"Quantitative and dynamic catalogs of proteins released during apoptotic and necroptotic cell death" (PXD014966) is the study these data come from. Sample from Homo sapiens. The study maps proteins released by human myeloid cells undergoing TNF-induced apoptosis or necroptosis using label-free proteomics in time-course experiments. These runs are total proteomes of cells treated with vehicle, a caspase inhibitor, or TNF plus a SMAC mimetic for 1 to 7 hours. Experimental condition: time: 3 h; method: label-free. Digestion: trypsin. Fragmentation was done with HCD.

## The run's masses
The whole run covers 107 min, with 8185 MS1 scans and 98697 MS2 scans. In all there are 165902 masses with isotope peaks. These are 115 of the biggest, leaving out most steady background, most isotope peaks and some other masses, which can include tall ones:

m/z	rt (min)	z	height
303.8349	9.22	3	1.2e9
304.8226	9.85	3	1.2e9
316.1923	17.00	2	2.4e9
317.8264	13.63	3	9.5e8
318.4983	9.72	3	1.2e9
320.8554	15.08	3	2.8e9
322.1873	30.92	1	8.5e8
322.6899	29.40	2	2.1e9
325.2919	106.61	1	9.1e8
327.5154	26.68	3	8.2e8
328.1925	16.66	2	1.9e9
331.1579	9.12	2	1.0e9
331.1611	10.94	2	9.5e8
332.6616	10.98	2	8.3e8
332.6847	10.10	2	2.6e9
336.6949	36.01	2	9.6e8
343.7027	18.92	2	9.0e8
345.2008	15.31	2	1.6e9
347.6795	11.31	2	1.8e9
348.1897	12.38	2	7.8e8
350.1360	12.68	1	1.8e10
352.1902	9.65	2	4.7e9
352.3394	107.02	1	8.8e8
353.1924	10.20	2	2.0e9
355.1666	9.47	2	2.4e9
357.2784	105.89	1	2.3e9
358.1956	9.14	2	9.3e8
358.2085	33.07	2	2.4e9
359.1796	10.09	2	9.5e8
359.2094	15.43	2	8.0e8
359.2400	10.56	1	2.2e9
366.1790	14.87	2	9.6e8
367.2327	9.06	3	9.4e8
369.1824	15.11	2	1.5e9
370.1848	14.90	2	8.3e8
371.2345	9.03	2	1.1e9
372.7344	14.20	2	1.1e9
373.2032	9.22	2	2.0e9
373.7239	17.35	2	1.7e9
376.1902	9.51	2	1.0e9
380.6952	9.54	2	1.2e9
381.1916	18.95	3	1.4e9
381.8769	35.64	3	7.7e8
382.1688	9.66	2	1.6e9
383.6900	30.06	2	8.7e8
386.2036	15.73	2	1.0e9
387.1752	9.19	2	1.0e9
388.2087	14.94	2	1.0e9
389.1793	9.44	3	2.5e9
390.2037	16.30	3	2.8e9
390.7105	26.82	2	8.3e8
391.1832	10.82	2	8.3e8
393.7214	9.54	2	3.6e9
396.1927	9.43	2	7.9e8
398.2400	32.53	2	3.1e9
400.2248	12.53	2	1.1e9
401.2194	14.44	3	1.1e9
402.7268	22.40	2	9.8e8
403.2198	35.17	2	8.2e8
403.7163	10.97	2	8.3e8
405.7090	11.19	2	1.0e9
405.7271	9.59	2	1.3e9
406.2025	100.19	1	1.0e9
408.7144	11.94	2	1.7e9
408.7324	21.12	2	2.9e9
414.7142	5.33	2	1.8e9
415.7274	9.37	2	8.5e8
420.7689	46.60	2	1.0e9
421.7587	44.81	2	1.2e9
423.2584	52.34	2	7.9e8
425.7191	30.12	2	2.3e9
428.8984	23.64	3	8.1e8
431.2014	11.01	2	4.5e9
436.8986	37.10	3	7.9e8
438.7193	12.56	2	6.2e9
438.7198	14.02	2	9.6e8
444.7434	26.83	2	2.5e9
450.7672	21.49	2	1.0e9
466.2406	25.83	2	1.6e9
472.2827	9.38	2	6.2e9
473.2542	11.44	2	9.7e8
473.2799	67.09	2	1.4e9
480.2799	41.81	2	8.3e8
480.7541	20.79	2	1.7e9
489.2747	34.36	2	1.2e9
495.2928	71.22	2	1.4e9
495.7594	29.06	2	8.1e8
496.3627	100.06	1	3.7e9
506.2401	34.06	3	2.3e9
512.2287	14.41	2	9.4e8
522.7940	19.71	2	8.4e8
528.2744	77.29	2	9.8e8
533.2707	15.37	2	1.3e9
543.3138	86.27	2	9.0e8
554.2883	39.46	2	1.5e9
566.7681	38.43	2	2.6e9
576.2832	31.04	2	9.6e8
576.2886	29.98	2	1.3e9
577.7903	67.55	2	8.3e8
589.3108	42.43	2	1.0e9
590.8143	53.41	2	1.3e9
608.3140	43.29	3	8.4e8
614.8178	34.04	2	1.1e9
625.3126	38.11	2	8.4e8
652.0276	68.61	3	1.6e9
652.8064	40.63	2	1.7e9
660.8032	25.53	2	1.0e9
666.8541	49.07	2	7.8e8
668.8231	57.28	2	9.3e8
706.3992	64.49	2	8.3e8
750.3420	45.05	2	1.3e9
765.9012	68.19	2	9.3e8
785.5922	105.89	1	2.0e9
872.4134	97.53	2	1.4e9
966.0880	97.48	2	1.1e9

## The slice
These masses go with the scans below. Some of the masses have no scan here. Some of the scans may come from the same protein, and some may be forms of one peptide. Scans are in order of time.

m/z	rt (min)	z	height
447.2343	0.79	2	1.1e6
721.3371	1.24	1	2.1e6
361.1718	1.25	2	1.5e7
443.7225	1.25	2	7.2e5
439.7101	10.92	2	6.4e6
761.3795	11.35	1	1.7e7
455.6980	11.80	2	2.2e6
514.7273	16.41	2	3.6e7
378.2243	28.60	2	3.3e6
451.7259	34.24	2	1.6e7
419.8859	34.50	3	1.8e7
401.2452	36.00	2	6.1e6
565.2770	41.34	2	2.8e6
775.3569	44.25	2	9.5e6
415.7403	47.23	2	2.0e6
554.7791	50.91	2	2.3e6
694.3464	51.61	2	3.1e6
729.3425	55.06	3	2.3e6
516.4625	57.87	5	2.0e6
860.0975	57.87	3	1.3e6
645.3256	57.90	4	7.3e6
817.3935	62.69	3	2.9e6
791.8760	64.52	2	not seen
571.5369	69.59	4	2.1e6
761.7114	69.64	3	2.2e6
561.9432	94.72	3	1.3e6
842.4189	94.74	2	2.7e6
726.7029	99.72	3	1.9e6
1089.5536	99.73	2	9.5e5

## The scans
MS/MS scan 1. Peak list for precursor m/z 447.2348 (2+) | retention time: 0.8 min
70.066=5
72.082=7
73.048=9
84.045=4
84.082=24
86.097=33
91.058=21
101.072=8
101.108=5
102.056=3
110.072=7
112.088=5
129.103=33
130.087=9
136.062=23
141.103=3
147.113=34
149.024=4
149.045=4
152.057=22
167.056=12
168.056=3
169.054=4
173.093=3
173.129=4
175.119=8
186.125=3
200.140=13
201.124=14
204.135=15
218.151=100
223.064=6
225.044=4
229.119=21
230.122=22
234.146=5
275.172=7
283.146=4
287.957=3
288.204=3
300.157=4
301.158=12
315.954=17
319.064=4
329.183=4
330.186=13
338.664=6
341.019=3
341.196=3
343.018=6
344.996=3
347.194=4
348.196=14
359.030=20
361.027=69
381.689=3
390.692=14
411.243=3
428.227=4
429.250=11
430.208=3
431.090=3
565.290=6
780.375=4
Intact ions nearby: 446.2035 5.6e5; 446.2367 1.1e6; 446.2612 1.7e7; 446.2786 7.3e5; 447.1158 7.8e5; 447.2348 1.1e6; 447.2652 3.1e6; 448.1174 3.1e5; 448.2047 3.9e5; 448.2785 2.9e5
Fragment annotation: 147.113 (y1); 86.097 (L/I immonium); 129.103 (y1-H2O); 84.082 (K-NH3 immonium); 204.135 (y2); 390.692 (y7^2); 201.124 (b2); 130.087 (y1-NH3); 101.072 (Q immonium); 110.072 (H immonium); 565.290 (y5); 338.664 (y6-NH3^2); 101.108 (K immonium); 780.375 (y7); 173.129 (a2); 283.146 (y5^2); 329.183 (b3); 84.045 (Q-NH3 immonium); 428.227 (y4); 186.125 (y2-H2O); 341.196 (y3); 381.689 (y7-H2O^2)
Assignment: ISQHSHGK
Match probability: 0.99
Protein: Pre-mRNA cleavage complex 2 protein Pcf11 (PCF11, O94913)

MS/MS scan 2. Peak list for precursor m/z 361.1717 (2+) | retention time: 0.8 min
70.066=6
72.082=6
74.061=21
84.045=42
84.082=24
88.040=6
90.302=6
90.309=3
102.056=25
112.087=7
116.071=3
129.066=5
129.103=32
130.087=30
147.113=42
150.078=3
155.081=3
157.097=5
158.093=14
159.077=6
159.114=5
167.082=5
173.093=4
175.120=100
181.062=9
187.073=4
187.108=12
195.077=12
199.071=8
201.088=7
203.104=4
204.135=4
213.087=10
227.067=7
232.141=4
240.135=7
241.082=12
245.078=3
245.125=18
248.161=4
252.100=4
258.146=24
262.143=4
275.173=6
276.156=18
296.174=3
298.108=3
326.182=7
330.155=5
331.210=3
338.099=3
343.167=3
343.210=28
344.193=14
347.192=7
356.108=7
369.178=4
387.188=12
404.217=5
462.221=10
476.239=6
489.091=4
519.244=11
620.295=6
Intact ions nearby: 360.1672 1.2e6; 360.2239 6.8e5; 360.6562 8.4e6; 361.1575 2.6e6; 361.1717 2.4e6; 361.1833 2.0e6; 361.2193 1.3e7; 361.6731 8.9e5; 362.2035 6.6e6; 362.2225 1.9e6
Fragment annotation: 147.113 (y1); 84.045 (E-H2O immonium); 129.103 (y1-H2O); 130.087 (y1-NH3); 102.056 (E immonium); 258.146 (y3-NH3); 84.082 (K-NH3 immonium); 74.061 (a1); 387.188 (y4-NH3); 519.244 (y5); 275.173 (y3); 88.040 (D immonium); 620.295 (y6); 404.217 (y4); 203.104 (b2)
Assignment: TTDEGAK
Match probability: 0.98
Protein: Peptidyl-prolyl cis-trans isomerase FKBP5 (FKBP5, Q13451)

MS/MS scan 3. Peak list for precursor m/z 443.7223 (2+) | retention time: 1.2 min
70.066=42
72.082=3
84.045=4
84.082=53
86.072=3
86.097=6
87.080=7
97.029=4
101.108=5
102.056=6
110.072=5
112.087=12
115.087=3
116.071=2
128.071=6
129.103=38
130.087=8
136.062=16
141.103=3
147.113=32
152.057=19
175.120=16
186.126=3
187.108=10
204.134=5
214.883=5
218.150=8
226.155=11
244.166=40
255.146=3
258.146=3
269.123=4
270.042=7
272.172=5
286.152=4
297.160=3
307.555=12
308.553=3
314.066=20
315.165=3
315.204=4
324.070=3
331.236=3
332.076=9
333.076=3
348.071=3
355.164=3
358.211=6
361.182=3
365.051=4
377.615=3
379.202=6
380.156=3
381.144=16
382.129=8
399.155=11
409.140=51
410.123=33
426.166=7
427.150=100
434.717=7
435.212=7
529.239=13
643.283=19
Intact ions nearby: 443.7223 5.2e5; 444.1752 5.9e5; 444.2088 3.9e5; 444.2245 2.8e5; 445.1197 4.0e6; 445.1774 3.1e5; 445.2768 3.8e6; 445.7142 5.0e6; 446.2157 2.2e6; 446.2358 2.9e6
Fragment annotation: 84.082 (K-NH3 immonium); 70.066 (P immonium); 244.166 (y2); 129.103 (y1-H2O); 147.113 (y1); 643.283 (b5); 529.239 (b4); 112.087 (R-NH3 immonium); 226.155 (y2-H2O); 130.087 (y1-NH3); 434.717 (p-H2O^2); 435.212 (p-NH3^2); 358.211 (y3); 379.202 (y6^2); 102.056 (a1); 101.108 (K immonium); 84.045 (E-H2O immonium); 269.123 (b2-NH3); 286.152 (b2)
Assignment: ERQDNPK
Match probability: 0.95
Protein: Serine/threonine-protein phosphatase 4 regulatory subunit 3A (PPP4R3A, Q6IN85)

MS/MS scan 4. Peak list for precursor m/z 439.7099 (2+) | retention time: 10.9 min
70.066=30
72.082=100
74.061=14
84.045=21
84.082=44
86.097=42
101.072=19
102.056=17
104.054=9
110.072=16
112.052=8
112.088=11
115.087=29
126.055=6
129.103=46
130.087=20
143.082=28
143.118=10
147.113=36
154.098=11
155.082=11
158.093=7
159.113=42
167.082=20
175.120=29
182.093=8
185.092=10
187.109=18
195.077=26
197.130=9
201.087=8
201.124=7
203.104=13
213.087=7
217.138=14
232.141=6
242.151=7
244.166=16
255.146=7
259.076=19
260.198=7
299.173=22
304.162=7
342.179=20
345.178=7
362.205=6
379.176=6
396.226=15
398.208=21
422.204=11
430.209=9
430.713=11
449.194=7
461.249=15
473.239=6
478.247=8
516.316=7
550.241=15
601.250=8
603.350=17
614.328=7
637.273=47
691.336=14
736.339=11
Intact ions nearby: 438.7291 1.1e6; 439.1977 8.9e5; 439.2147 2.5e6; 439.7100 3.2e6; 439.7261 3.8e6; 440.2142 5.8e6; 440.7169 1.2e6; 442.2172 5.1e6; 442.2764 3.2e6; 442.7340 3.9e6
Fragment annotation: 72.082 (V immonium); 637.273 (y5); 115.087 (a2); 175.120 (y1); 143.082 (b2); 550.241 (y4); 74.061 (T immonium); 736.339 (y6); 112.088 (R-NH3 immonium); 242.151 (b3); 449.194 (y3); 158.093 (y1-NH3)
Assignment: AAVSTNC(+57.02)R
Match probability: 0.99
Protein: Ribonuclease P protein subunit p30 (RPP30, P78346)

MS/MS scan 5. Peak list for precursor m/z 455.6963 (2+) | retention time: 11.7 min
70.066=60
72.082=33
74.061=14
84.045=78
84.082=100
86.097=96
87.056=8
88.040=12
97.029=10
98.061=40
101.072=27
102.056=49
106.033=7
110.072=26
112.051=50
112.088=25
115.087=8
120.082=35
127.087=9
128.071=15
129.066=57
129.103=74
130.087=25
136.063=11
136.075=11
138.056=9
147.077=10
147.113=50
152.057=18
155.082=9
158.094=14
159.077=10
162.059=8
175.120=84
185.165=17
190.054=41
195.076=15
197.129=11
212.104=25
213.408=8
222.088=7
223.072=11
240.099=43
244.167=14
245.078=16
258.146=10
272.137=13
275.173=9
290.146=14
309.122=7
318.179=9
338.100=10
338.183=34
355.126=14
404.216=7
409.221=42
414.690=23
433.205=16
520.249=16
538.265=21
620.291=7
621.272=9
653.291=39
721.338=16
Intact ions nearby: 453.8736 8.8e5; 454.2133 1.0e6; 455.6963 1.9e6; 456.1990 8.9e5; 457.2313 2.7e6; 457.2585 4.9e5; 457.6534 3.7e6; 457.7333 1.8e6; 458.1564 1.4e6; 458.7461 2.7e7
Fragment annotation: 175.120 (y1); 84.045 (E-H2O immonium); 102.056 (a1); 240.099 (b2-H2O); 409.221 (y3); 653.291 (y5); 338.183 (y2); 101.072 (Q immonium); 112.088 (R-NH3 immonium); 538.265 (y4); 520.249 (y4-H2O); 158.094 (y1-NH3); 355.126 (b3-H2O); 88.040 (D immonium); 136.075 (Y immonium)
Assignment: EQDEAYR
Match probability: 0.90

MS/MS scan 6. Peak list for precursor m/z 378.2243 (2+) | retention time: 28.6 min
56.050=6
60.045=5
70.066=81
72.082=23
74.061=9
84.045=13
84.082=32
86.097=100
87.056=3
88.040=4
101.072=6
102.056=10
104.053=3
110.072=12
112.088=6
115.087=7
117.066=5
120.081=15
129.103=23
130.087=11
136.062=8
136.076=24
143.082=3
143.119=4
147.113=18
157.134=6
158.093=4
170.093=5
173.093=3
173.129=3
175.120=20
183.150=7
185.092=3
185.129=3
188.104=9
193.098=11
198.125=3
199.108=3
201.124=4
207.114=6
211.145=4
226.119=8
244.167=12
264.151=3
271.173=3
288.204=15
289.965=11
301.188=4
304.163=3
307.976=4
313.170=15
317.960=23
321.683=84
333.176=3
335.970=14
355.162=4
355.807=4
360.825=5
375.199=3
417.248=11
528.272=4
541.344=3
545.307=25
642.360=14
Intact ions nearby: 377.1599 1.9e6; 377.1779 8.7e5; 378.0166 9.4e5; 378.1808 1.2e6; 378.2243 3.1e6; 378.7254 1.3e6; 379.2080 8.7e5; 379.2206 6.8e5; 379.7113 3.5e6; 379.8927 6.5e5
Fragment annotation: -
Assignment: no peptide assigned

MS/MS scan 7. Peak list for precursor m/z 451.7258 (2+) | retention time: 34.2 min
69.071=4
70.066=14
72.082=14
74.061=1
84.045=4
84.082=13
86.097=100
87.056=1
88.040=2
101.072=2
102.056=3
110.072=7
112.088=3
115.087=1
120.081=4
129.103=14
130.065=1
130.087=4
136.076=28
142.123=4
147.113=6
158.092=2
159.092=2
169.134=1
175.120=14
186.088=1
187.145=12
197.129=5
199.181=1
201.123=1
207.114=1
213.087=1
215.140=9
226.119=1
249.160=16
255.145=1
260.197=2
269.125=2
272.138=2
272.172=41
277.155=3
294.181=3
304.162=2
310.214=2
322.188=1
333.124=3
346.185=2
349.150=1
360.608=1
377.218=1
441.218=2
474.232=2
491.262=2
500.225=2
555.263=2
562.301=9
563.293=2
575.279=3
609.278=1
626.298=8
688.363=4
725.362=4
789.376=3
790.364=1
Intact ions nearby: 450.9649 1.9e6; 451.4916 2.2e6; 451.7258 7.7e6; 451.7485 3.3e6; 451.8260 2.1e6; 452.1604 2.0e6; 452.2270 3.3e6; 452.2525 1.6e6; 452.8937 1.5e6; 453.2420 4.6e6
Fragment annotation: 86.097 (L/I immonium); 136.076 (Y immonium); 249.160 (a2); 129.103 (y1-H2O); 84.082 (K-NH3 immonium); 562.301 (y5-CH4SO); 626.298 (y5); 147.113 (y1); 725.362 (y6-CH4SO); 120.081 (F immonium); 130.087 (y1-NH3); 333.124 (int ANM(+15.99)); 294.181 (y2); 277.155 (b2); 441.218 (y3); 555.263 (y4); 158.092 (int AN-CO); 491.262 (y4-CH4SO); 87.056 (N immonium); 377.218 (y3-CH4SO); 349.150 (int YAN); 186.088 (int AN); 609.278 (b5)
Assignment: IYANM(+15.99)FK
Match probability: 0.99
Protein: Peptidyl-prolyl cis-trans isomerase FKBP5 (FKBP5, Q13451)

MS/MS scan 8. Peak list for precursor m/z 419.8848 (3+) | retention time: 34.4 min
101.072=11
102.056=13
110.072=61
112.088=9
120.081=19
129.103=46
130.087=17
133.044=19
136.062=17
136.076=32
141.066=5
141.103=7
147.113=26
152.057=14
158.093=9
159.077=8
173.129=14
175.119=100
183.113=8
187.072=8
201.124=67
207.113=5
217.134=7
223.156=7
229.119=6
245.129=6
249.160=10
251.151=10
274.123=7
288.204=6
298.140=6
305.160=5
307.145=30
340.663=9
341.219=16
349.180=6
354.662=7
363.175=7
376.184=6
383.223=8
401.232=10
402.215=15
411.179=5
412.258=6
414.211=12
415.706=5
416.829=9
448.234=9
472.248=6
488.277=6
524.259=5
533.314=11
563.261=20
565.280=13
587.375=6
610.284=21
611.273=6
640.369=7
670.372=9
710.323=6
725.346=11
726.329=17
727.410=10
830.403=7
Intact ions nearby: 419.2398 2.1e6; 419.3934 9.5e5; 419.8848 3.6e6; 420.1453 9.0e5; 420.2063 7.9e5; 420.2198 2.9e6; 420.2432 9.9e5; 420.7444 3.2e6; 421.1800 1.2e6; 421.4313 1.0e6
Fragment annotation: 110.072 (H immonium); 129.103 (y1-H2O); 307.145 (y2); 147.113 (y1); 133.044 (C(cam) immonium); 130.087 (y1-NH3); 402.215 (y3-H2O); 565.280 (y9^2); 102.056 (E immonium); 414.211 (p-NH3^3); 533.314 (y4); 725.346 (b6); 670.372 (y5); 354.662 (b6-NH3^2); 830.403 (y6); 363.175 (b6^2); 472.248 (y7^2); 298.140 (b3-NH3); 411.179 (int IC(+57.02)H); 415.706 (y6^2)
Assignment: KGEIC(+57.02)HLLC(+57.02)K
Match probability: 0.99
Protein: Peptidyl-prolyl cis-trans isomerase FKBP5 (FKBP5, Q13451)

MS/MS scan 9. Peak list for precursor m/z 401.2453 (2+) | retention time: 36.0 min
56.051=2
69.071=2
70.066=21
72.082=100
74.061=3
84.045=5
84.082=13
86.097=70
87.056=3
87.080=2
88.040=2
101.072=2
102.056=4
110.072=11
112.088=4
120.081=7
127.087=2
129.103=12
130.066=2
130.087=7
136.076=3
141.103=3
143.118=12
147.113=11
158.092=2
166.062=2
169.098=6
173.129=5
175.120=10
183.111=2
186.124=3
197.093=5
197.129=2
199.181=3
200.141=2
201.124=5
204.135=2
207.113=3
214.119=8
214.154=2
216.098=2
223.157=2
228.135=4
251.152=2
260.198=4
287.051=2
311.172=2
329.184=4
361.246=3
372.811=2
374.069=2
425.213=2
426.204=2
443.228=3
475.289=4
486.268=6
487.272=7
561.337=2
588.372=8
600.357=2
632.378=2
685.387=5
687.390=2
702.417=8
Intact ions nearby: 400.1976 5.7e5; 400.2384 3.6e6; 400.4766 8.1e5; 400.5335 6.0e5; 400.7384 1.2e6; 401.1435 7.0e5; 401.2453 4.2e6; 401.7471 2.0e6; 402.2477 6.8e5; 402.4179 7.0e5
Fragment annotation: 72.082 (V immonium); 86.097 (L/I immonium); 84.082 (K-NH3 immonium); 129.103 (y1-H2O); 147.113 (y1); 214.119 (b2); 702.417 (y6); 588.372 (y5); 130.087 (y1-NH3); 685.387 (y6-NH3); 197.093 (b2-NH3); 475.289 (y4); 329.184 (int LNT); 228.135 (int NL); 260.198 (y2); 87.056 (N immonium); 361.246 (y3); 74.061 (T immonium); 443.228 (int NLNT); 186.124 (a2); 311.172 (int LNT-H2O); 216.098 (int NT); 200.141 (int NL-CO)
Assignment: VNLNTIK
Match probability: 0.95
Protein: Suppressor of SWI4 1 homolog (PPAN, Q9NQ55)

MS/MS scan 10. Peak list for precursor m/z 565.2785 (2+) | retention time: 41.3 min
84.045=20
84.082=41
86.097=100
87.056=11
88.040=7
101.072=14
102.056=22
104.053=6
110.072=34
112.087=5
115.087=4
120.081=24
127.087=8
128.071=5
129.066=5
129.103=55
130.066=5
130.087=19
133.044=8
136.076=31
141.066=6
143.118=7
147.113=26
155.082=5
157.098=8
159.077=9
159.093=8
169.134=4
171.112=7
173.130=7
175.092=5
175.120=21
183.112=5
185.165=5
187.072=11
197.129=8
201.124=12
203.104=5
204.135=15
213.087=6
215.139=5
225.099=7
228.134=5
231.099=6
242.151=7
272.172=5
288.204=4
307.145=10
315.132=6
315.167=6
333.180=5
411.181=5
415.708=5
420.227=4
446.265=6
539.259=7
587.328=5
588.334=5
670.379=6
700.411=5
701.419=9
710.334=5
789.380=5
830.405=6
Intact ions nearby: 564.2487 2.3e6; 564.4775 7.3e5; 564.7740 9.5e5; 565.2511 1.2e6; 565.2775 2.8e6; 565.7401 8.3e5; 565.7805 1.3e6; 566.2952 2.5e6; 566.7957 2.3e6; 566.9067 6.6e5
Relative to scan 8, this peptide measures about 128.09 Da lighter. Recurring here: scan 8's y1, y2, y5, y6 and y6^2.
Fragment annotation: 86.097 (L/I immonium); 129.103 (y1-H2O); 84.082 (K-NH3 immonium); 110.072 (H immonium); 147.113 (y1); 102.056 (E immonium); 84.045 (E-H2O immonium); 130.087 (y1-NH3); 187.072 (b2); 307.145 (y2); 159.077 (a2); 133.044 (C(cam) immonium); 670.379 (y5); 830.405 (y6); 415.708 (y6^2); 411.181 (int IC(+57.02)H); 710.334 (b6); 420.227 (y3)
Assignment: GEIC(+57.02)HLLC(+57.02)K
Match probability: 0.99
Protein: Peptidyl-prolyl cis-trans isomerase FKBP5 (FKBP5, Q13451)

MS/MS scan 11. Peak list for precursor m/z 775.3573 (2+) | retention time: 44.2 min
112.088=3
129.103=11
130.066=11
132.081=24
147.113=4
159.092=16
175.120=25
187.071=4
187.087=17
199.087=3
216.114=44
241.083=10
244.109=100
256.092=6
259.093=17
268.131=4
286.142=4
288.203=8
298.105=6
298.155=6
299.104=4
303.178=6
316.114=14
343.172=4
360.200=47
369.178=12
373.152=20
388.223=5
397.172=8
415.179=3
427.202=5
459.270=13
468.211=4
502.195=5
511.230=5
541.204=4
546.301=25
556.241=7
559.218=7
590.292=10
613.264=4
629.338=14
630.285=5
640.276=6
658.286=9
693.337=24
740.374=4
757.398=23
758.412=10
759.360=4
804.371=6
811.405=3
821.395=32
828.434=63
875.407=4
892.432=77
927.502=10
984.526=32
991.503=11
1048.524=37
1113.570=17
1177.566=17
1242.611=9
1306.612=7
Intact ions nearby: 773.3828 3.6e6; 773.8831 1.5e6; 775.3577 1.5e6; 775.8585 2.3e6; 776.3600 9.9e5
Fragment annotation: 244.109 (b2); 892.432 (y8); 828.434 (y8-CH4SO); 360.200 (y3); 216.114 (a2); 1048.524 (y10); 821.395 (y7); 984.526 (y10-CH4SO); 546.301 (y5); 175.120 (y1); 693.337 (y6); 757.398 (y7-CH4SO); 373.152 (b3); 1113.570 (y11-CH4SO); 1177.566 (y11); 259.093 (int EE); 159.092 (W immonium); 629.338 (y6-CH4SO); 316.114 (int EEG); 459.270 (y4); 991.503 (y9); 927.502 (y9-CH4SO); 241.083 (int EE-H2O); 658.286 (b6); 1242.611 (y12-CH4SO); 1306.612 (y12); 559.218 (b5); 303.178 (y2); 804.371 (y7-NH3); 298.105 (int EEG-H2O); 640.276 (b6-H2O); 502.195 (b4); 875.407 (y8-NH3); 187.071 (int EG); 268.131 (int EGV-H2O); 343.172 (y3-NH3); 541.204 (b5-H2O); 286.142 (int EGV); 112.088 (R-NH3 immonium)
Assignment: GWEEGVAQM(+15.99)SVGQR
Match probability: 0.99
Protein: Peptidyl-prolyl cis-trans isomerase FKBP1A (FKBP1A, P62942)

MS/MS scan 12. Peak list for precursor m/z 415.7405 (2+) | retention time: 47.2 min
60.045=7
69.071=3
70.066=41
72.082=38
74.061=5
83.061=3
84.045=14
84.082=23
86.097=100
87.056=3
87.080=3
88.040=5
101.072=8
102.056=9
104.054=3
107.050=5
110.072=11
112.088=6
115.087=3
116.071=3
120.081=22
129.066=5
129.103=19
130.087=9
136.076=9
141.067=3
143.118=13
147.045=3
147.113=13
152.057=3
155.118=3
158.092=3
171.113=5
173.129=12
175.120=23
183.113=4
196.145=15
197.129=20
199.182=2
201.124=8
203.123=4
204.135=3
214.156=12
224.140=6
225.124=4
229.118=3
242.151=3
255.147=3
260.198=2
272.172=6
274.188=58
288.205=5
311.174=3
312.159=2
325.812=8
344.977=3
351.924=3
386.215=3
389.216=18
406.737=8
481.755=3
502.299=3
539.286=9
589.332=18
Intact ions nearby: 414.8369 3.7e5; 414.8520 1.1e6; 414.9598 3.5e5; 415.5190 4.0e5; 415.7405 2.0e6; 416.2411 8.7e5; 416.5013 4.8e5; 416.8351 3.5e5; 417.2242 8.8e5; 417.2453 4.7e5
Fragment annotation: 86.097 (L/I immonium); 274.188 (y2); 72.082 (V immonium); 175.120 (y1); 389.216 (y3); 589.332 (y5); 84.045 (Q-NH3 immonium); 214.156 (a2); 173.129 (int LS-CO); 539.286 (b5-H2O); 201.124 (int LS); 101.072 (a1); 406.737 (p-H2O^2); 60.045 (S immonium); 112.088 (R-NH3 immonium); 224.140 (b2-H2O); 88.040 (D immonium); 225.124 (b2-NH3); 183.113 (int LS-H2O); 158.092 (y1-NH3); 242.151 (b2); 229.118 (int LD); 502.299 (y4); 311.174 (b3-H2O); 312.159 (b3-NH3)
Assignment: QLSLDVR
Match probability: 0.99
Protein: Suppressor of SWI4 1 homolog (PPAN, Q9NQ55)

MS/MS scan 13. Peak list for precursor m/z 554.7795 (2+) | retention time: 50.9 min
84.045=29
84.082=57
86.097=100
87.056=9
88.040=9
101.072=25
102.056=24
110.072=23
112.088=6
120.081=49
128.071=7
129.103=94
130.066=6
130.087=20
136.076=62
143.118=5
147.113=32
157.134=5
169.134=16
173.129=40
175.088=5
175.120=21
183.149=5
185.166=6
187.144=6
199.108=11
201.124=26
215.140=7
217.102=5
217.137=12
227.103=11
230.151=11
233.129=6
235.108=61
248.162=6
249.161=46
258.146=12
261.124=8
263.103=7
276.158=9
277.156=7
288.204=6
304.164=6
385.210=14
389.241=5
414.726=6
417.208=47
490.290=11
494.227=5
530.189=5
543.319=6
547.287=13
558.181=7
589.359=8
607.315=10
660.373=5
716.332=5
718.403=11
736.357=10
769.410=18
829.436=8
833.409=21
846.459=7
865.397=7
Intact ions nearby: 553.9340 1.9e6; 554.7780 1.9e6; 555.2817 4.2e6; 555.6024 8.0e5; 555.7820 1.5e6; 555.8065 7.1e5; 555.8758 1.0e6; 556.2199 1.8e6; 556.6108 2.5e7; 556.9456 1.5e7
Fragment annotation: 86.097 (L/I immonium); 129.103 (y1-H2O); 235.108 (a2); 84.082 (K-NH3 immonium); 120.081 (F immonium); 147.113 (y1); 84.045 (E-H2O immonium); 101.072 (Q immonium); 102.056 (E immonium); 833.409 (b7); 130.087 (y1-NH3); 258.146 (y2-H2O); 490.290 (y4); 718.403 (y6); 276.158 (y2); 88.040 (a1); 589.359 (y5); 829.436 (y7-NH3); 263.103 (b2); 846.459 (y7); 414.726 (y7-H2O^2); 389.241 (y3)
Assignment: DFQEVTLEK
Match probability: 0.99
Protein: Cytosolic iron-sulfur assembly component 3 (CIAO3, Q9H6Q4) (or a close relative)
Likely interfering peptide: LMEEIMSEK (2+, m/z 555.26): 494.227 (y4); 607.315 (y5); 736.357 (y6); 865.397 (y7)

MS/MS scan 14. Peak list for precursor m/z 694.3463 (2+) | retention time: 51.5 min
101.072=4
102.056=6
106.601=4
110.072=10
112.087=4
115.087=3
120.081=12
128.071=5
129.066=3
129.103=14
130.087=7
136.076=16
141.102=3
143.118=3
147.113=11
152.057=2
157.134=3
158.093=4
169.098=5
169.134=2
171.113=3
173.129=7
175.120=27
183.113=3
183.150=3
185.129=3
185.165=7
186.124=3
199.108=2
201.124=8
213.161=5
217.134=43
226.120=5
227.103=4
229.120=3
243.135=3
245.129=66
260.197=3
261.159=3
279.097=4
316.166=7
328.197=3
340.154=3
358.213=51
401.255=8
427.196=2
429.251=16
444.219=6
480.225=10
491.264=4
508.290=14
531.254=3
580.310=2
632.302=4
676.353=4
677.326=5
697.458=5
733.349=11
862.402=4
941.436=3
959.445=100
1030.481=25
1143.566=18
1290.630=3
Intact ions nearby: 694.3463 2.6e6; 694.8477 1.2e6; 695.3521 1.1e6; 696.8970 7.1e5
Fragment annotation: 959.445 (y9); 245.129 (b2); 358.213 (b3); 217.134 (a2); 175.120 (y1); 1030.481 (y10); 1143.566 (y11); 429.251 (b4); 508.290 (b5-H2O); 120.081 (F immonium); 733.349 (y7); 480.225 (y9^2); 401.255 (a4); 102.056 (E immonium); 444.219 (y4); 169.098 (int AP); 632.302 (y6); 227.103 (int PE); 112.087 (R-NH3 immonium); 158.093 (y1-NH3); 141.102 (int AP-CO); 531.254 (y5); 1290.630 (y12); 941.436 (y9-H2O); 261.159 (int FL); 185.129 (int LA); 157.134 (int LA-CO); 199.108 (int PE-CO); 427.196 (y4-NH3)
Assignment: PFLAPETTSPGDR
Match probability: 0.99
Protein: Pleckstrin homology domain-containing family O member 2 (PLEKHO2, Q8TD55)

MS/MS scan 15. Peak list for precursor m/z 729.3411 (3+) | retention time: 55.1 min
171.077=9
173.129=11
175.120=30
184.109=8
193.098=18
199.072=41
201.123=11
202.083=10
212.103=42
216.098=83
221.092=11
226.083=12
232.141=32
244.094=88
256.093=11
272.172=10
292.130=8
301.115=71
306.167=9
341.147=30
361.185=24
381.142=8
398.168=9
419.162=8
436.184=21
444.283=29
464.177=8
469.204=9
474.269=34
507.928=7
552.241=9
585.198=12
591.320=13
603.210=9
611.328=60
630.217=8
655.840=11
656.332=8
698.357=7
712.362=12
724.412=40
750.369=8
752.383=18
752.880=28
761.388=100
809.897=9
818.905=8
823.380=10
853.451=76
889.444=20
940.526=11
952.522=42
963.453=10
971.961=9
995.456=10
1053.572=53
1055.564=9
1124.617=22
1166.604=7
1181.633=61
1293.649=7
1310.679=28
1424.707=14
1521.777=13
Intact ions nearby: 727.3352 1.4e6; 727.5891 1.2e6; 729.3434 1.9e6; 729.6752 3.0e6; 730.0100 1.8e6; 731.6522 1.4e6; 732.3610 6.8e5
Fragment annotation: 761.388 (y14^2); 244.094 (b2); 216.098 (a2); 853.451 (y7); 301.115 (b3); 1181.633 (y11); 611.328 (y5); 1053.572 (y9); 952.522 (y8); 212.103 (int NP); 724.412 (y6); 474.269 (y4); 232.141 (y2); 341.147 (int PNE); 175.120 (y1); 1310.679 (y12); 752.880 (y14-NH3^2); 361.185 (y3); 1124.617 (y10); 436.184 (a4); 193.098 (int GY-CO); 752.383 (y14-H2O^2); 1424.707 (y13); 1521.777 (y14); 591.320 (y11^2); 226.083 (b2-H2O); 221.092 (int GY); 173.129 (int TV-CO); 655.840 (y12^2); 201.123 (int TV); 963.453 (y18-NH3^2); 202.083 (int SN); 398.168 (int PNEG); 469.204 (int PNEGA); 809.897 (y15-NH3^2); 306.167 (y5^2); 971.961 (y18^2); 464.177 (b4); 184.109 (int NP-CO); 1293.649 (y12-NH3)
Assignment: (+57.02)-GEGYSNPNEGATVEIHLEGR
Match probability: 0.75
Protein: Peptidyl-prolyl cis-trans isomerase FKBP5 (FKBP5, Q13451), if the peptide is right

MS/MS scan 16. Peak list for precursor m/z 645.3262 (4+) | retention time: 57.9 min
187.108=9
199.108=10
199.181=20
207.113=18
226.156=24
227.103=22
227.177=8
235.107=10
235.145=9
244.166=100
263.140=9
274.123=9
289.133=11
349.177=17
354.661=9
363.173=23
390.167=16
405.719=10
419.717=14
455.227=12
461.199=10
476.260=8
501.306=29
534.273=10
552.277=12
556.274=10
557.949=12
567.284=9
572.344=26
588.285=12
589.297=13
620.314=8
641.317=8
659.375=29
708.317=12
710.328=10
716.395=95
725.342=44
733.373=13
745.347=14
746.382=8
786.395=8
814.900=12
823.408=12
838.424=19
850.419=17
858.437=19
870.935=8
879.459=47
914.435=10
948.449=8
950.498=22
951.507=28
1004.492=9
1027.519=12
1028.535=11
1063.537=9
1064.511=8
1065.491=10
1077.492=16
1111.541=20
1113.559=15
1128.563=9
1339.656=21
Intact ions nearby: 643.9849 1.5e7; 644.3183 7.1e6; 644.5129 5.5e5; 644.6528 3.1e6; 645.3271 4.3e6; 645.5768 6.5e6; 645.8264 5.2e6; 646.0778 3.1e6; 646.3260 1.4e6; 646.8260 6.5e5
Fragment annotation: 244.166 (y2); 716.395 (y8); 879.459 (y9); 725.342 (b6); 501.306 (y5); 659.375 (y7); 951.507 (b8); 572.344 (y6); 226.156 (y2-H2O); 363.173 (b6^2); 950.498 (y10); 227.103 (int PE); 1339.656 (y13); 199.181 (int LL-CO); 1111.541 (b9); 838.424 (b7); 207.113 (int YA-CO); 850.419 (b14^2); 390.167 (int PEY); 1113.559 (y11); 419.717 (b7^2); 733.373 (b12^2); 588.285 (b5); 814.900 (b13^2); 708.317 (b6-NH3); 289.133 (int C(+57.02)K); 199.108 (int PE-CO); 235.107 (int YA); 556.274 (b9^2); 354.661 (b6-NH3^2); 274.123 (int IC(+57.02)); 567.284 (b14^3); 870.935 (y16^2); 476.260 (b8^2); 227.177 (int LL)
Assignment: KGEIC(+57.02)HLLC(+57.02)KPEYAYGSAGSLPK
Match probability: 0.99
Protein: Peptidyl-prolyl cis-trans isomerase FKBP5 (FKBP5, Q13451)

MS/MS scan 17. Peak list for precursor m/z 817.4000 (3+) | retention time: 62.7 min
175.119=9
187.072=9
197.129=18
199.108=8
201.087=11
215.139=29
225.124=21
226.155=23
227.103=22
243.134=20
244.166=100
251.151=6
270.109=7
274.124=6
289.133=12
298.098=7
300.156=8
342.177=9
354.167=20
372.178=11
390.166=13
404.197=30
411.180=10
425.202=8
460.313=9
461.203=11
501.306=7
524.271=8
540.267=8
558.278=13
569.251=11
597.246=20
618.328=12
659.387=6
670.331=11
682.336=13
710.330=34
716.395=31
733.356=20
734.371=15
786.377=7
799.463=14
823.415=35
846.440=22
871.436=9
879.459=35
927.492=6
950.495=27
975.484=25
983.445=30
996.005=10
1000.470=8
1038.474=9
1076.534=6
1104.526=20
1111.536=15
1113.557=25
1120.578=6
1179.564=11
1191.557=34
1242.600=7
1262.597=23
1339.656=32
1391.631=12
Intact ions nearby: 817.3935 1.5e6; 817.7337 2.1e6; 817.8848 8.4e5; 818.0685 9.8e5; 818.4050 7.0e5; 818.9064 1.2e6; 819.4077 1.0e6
Relative to scan 16, this peptide measures about 128.10 Da lighter. Shared peaks include scan 16's y2, y5, y8, y9, y10, y11 and y13. Moved by the same mass, divided by the ion's charge: scan 16's b6 to 597.246 (b5 here), b7 to 710.330 (b6 here), b8 to 823.415 (b7 here), b9 to 983.445 (b8 here), b14^2 to 786.377 (b13^2 here).
Fragment annotation: 244.166 (y2); 823.415 (b7); 879.459 (y9); 710.330 (b6); 1191.557 (b10-NH3); 1339.656 (y13); 716.395 (y8); 983.445 (b8); 950.495 (y10); 1113.557 (y11); 226.155 (y2-H2O); 227.103 (int PE); 597.246 (b5); 1111.536 (b9); 734.371 (y14^2); 390.166 (int PEY); 682.336 (a6); 289.133 (int C(+57.02)K); 670.331 (y13^2); 569.251 (a5); 461.203 (int PEYA); 411.180 (int IC(+57.02)H); 996.005 (y18^2); 187.072 (b2); 1038.474 (b19-H2O^2); 199.108 (int PE-CO); 300.156 (b3); 1242.600 (y12); 786.377 (b13^2); 298.098 (int C(+57.02)H); 501.306 (y5); 274.124 (int IC(+57.02)); 251.151 (int HL)
Assignment: GEIC(+57.02)HLLC(+57.02)KPEYAYGSAGSLPK
Match probability: 0.99
Protein: Peptidyl-prolyl cis-trans isomerase FKBP5 (FKBP5, Q13451)
Likely interfering peptide: ELEASEELDTIC(+57.02)PK (2+, m/z 817.39): 243.134 (b2); 372.178 (b3); 404.197 (y3); 618.328 (y5); 733.356 (y6); 846.440 (y7); 975.484 (y8); 1104.526 (y9); 1262.597 (y11); 1391.631 (y12)

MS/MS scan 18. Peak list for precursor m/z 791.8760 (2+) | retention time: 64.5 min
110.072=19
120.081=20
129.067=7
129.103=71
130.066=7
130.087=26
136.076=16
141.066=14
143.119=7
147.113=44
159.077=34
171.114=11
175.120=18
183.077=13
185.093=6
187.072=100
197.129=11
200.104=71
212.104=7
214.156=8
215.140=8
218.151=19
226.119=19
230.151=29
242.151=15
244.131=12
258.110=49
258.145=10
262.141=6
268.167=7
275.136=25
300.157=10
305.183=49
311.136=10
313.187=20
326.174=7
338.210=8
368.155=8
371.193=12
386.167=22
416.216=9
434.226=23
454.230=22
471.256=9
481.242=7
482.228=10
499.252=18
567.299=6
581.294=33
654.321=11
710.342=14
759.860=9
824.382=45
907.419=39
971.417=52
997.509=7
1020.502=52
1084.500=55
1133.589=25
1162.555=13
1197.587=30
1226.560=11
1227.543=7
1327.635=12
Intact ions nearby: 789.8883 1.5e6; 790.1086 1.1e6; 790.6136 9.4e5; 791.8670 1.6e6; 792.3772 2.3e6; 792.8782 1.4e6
Fragment annotation: 187.072 (b2); 129.103 (y1-H2O); 200.104 (int AQ); 1084.500 (y9); 1020.502 (y9-CH4SO); 971.417 (y8); 305.183 (y3); 258.110 (b3); 824.382 (y7); 147.113 (y1); 907.419 (y8-CH4SO); 159.077 (a2); 581.294 (y5); 1197.587 (y10); 130.087 (y1-NH3); 1133.589 (y10-CH4SO); 434.226 (y4); 386.167 (b4); 313.187 (int AQL); 120.081 (F immonium); 218.151 (y2); 499.252 (b5); 242.151 (int QL); 710.342 (y6); 654.321 (y11-H2O^2); 482.228 (b5-NH3); 416.216 (y4-H2O); 471.256 (a5); 214.156 (int QL-CO); 368.155 (b4-H2O); 481.242 (b5-H2O)
Assignment: GEAQLLM(+15.99)NEFESAK
Match probability: 0.99
Protein: Peptidyl-prolyl cis-trans isomerase FKBP5 (FKBP5, Q13451)

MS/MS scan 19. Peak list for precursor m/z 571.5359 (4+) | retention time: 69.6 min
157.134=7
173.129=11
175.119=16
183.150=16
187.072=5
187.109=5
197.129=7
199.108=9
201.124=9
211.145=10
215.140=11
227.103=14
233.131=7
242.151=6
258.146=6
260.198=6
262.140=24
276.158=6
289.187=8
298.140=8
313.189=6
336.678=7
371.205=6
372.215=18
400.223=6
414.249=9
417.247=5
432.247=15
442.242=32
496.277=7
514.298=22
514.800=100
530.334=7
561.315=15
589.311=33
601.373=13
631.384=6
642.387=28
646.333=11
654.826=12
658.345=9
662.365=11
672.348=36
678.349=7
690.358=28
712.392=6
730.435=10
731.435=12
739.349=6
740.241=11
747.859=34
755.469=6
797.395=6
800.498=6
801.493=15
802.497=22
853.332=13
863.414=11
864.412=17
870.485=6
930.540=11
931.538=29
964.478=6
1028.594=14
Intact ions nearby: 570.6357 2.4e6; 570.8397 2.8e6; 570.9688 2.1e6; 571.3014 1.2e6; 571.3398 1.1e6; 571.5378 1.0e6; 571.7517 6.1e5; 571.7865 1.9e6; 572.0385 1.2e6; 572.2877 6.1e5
Fragment annotation: 672.348 (b6-H2O); 747.859 (y14^2); 589.311 (b5); 442.242 (b4); 642.387 (y6); 690.358 (b6); 262.140 (y2); 432.247 (y4); 561.315 (a5); 654.826 (y12^2); 662.365 (a6); 414.249 (a4); 496.277 (int PIGID); 336.678 (b6-H2O^2); 258.146 (int TVG); 755.469 (y7); 739.349 (y14-NH3^2); 371.205 (b3); 797.395 (y15^2)
Assignment: RDVAFTVGEGEDHDIPIGIDK
Match probability: 0.99
Protein: Peptidyl-prolyl cis-trans isomerase FKBP5 (FKBP5, Q13451)

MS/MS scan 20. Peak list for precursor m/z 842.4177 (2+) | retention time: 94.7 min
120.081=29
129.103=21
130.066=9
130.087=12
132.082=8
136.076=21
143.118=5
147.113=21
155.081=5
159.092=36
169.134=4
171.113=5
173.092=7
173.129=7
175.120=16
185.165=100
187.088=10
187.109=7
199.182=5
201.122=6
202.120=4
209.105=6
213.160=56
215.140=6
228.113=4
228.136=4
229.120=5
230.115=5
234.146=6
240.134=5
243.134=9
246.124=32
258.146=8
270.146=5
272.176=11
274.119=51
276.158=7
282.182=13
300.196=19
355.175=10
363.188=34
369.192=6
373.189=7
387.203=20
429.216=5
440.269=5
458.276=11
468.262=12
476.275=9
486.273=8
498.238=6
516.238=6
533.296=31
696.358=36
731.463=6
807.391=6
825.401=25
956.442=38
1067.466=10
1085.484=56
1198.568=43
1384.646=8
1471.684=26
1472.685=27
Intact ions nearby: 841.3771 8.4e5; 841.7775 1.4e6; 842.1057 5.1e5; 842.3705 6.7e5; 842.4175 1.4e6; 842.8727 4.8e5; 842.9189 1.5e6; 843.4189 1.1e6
Fragment annotation: 185.165 (a2); 213.160 (b2); 1085.484 (y9); 274.119 (int SW); 1198.568 (y10); 956.442 (y8); 696.358 (y6); 159.092 (W immonium); 363.188 (y3); 246.124 (int SW-CO); 533.296 (y5); 1472.685 (y12 isotope); 1471.684 (y12); 825.401 (y7); 136.076 (Y immonium); 147.113 (y1); 129.103 (y1-H2O); 387.203 (int SWL); 300.196 (b3); 282.182 (b3-H2O); 130.087 (y1-NH3); 468.262 (b4-H2O); 458.276 (a4); 1067.466 (y9-H2O); 355.175 (int VSW-H2O); 476.275 (y4); 243.134 (int LE); 1384.646 (y11); 258.146 (y2-H2O); 486.273 (b4); 173.129 (int LS-CO); 276.158 (y2); 187.109 (int VS); 373.189 (int VSW); 201.122 (int LS); 369.192 (int SWL-H2O); 807.391 (y7-H2O); 215.140 (int LE-CO); 143.118 (int GL-CO); 171.113 (int GL); 429.216 (int WLE)
Assignment: IVSWLEMEYGLSEK
Match probability: 0.99
Protein: Peptidyl-prolyl cis-trans isomerase FKBP5 (FKBP5, Q13451)

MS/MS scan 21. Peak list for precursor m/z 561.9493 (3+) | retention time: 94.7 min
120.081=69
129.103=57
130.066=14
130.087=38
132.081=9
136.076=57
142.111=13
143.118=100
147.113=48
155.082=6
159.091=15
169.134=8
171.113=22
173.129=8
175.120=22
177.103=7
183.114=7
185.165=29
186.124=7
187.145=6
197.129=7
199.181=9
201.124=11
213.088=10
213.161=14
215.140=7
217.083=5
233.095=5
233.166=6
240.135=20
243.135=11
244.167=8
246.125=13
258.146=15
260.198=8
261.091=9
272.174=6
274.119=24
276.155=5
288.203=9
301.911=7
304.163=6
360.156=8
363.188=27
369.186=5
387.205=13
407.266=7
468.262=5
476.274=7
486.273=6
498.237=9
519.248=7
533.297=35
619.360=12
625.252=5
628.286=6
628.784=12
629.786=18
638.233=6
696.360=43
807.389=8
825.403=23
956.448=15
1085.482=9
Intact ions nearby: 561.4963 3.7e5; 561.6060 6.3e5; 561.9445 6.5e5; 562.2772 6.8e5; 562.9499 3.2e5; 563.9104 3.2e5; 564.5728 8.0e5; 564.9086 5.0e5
The same neutral mass as scan 20, at another charge and at about the same time. Recurring here: that scan's y2, y3, y4, y5, y6, y7, y8 and y9.
Fragment annotation: 136.076 (Y immonium); 129.103 (y1-H2O); 147.113 (y1); 696.360 (y6); 130.087 (y1-NH3); 533.297 (y5); 185.165 (a2); 363.188 (y3); 825.403 (y7); 956.448 (y8); 258.146 (y2-H2O); 159.091 (W immonium); 213.161 (b2); 130.066 (y2-NH3^2); 387.205 (int SWL); 1085.482 (y9); 807.389 (y7-H2O); 476.274 (y4); 486.273 (b4); 468.262 (b4-H2O); 276.155 (y2)
Assignment: IVSWLEMEYGLSEK
Match probability: 0.99
Protein: Peptidyl-prolyl cis-trans isomerase FKBP5 (FKBP5, Q13451)

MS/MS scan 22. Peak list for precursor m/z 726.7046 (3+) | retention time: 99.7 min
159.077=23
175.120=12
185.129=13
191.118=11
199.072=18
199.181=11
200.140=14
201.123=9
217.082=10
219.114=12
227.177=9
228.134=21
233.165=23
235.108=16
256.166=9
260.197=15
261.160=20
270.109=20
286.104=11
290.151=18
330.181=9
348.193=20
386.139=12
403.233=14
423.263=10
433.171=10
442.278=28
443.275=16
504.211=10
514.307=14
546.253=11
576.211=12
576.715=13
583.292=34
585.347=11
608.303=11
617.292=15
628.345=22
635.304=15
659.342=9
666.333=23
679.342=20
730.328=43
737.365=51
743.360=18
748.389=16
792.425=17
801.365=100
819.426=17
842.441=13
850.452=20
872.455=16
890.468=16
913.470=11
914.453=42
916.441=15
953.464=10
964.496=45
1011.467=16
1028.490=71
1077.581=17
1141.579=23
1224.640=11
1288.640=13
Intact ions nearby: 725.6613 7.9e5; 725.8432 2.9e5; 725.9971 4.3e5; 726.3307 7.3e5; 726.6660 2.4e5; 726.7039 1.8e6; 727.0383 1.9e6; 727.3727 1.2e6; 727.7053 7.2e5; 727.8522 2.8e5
Fragment annotation: 801.365 (y6); 1028.490 (y8); 737.365 (y6-CH4SO); 964.496 (y8-CH4SO); 730.328 (y5); 914.453 (y7); 583.292 (y4); 666.333 (y5-CH4SO); 1141.579 (y9); 159.077 (b2); 233.165 (int FL-CO); 228.134 (int LN); 270.109 (b3-H2O); 261.160 (int FL); 348.193 (int SFL); 850.452 (y7-CH4SO); 290.151 (int AAF); 199.072 (int SE-H2O); 1077.581 (y9-CH4SO); 819.426 (b8); 890.468 (b9); 1011.467 (y8-NH3); 748.389 (b7); 235.108 (int SF); 872.455 (b9-H2O); 260.197 (y2); 617.292 (b6-H2O); 635.304 (b6); 403.233 (int LAAF); 200.140 (int LN-CO); 1288.640 (y10); 185.129 (int LA); 219.114 (int AF); 1224.640 (y10-CH4SO); 191.118 (int AF-CO); 199.181 (int LL-CO); 217.082 (int SE); 423.263 (y3); 504.211 (b5-H2O); 256.166 (int LAA); 227.177 (int LL); 330.181 (int SFL-H2O)
Assignment: ASESFLLAAFLNLAM(+15.99)C(+57.02)YLK
Match probability: 0.99
Protein: Peptidyl-prolyl cis-trans isomerase FKBP5 (FKBP5, Q13451)

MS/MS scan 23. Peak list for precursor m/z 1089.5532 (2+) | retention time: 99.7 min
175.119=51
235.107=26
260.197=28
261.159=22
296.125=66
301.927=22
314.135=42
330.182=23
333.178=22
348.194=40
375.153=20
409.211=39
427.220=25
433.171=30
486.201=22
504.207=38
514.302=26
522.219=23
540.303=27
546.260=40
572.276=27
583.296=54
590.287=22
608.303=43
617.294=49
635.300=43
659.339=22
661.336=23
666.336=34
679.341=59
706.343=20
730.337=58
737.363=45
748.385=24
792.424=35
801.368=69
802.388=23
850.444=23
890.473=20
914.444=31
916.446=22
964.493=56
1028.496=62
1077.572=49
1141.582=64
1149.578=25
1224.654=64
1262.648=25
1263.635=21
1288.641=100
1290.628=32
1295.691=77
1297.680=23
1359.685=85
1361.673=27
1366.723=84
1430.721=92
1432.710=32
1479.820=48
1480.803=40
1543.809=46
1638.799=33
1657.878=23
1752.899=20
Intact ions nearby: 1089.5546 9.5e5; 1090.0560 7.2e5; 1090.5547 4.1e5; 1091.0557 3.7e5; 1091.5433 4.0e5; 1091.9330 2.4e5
The same neutral mass as scan 22, at another charge and at about the same time. Recurring here: that scan's y2, y4, y5, y6, y7, y8, y9 and y10.
Fragment annotation: 1288.641 (y10); 1430.721 (y12); 1359.685 (y11); 1366.723 (y12-CH4SO); 1295.691 (y11-CH4SO); 801.368 (y6); 1224.654 (y10-CH4SO); 1141.582 (y9); 1028.496 (y8); 730.337 (y5); 964.493 (y8-CH4SO); 583.296 (y4); 617.294 (b6-H2O); 1543.809 (y13); 635.300 (b6); 348.194 (int SFL); 504.207 (b5-H2O); 914.444 (y7); 260.197 (y2); 748.385 (b7); 522.219 (b5); 330.182 (int SFL-H2O); 890.473 (b9); 375.153 (b4)
Assignment: ASESFLLAAFLNLAM(+15.99)C(+57.02)YLK
Match probability: 0.99
Protein: Peptidyl-prolyl cis-trans isomerase FKBP5 (FKBP5, Q13451)

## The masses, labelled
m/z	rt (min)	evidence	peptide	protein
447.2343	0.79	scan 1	ISQHSHGK	PCF11
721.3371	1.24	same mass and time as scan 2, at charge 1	TTDEGAK	FKBP5
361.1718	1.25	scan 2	TTDEGAK	FKBP5
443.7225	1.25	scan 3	ERQDNPK	PPP4R3A
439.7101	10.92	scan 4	AAVSTNC(+57.02)R	RPP30
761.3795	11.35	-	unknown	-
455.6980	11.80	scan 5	EQDEAYR	-
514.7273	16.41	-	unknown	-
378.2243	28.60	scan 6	unknown	-
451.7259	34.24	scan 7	IYANM(+15.99)FK	FKBP5
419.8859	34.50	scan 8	KGEIC(+57.02)HLLC(+57.02)K	FKBP5
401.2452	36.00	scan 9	VNLNTIK	PPAN
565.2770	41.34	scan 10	GEIC(+57.02)HLLC(+57.02)K	FKBP5
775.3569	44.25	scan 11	GWEEGVAQM(+15.99)SVGQR	FKBP1A
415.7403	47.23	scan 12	QLSLDVR	PPAN
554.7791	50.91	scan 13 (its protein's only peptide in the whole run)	DFQEVTLEK	CIAO3 (or a close relative) (rests on one peptide)
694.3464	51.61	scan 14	PFLAPETTSPGDR	PLEKHO2
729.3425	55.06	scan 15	(+57.02)-GEGYSNPNEGATVEIHLEGR (uncertain)	FKBP5, if the peptide is right
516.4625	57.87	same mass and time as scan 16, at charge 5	KGEIC(+57.02)HLLC(+57.02)KPEYAYGSAGSLPK	FKBP5
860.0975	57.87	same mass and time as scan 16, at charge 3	KGEIC(+57.02)HLLC(+57.02)KPEYAYGSAGSLPK	FKBP5
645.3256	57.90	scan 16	KGEIC(+57.02)HLLC(+57.02)KPEYAYGSAGSLPK	FKBP5
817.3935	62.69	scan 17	GEIC(+57.02)HLLC(+57.02)KPEYAYGSAGSLPK	FKBP5
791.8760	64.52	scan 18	GEAQLLM(+15.99)NEFESAK	FKBP5
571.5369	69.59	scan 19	RDVAFTVGEGEDHDIPIGIDK	FKBP5
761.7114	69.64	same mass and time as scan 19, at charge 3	RDVAFTVGEGEDHDIPIGIDK	FKBP5
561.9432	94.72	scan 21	IVSWLEMEYGLSEK	FKBP5
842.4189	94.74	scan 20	IVSWLEMEYGLSEK	FKBP5
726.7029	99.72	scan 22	ASESFLLAAFLNLAM(+15.99)C(+57.02)YLK	FKBP5
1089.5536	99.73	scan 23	ASESFLLAAFLNLAM(+15.99)C(+57.02)YLK	FKBP5

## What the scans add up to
- Scans 2, 7, 8, 10, 16, 17, 18, 19, 20, 21, 22 and 23: 10 peptides of Peptidyl-prolyl cis-trans isomerase FKBP5 (FKBP5, Q13451). These scans cover residues 2-8, 99-121, 184-204, 294-307, 311-329, 358-371 and 408-414 of its 457 residues. Scan 15 may belong here too.
- Scans 9 and 12: 2 peptides of Suppressor of SWI4 1 homolog (PPAN, Q9NQ55). These scans cover residues 45-51 and 172-178 of its 473 residues.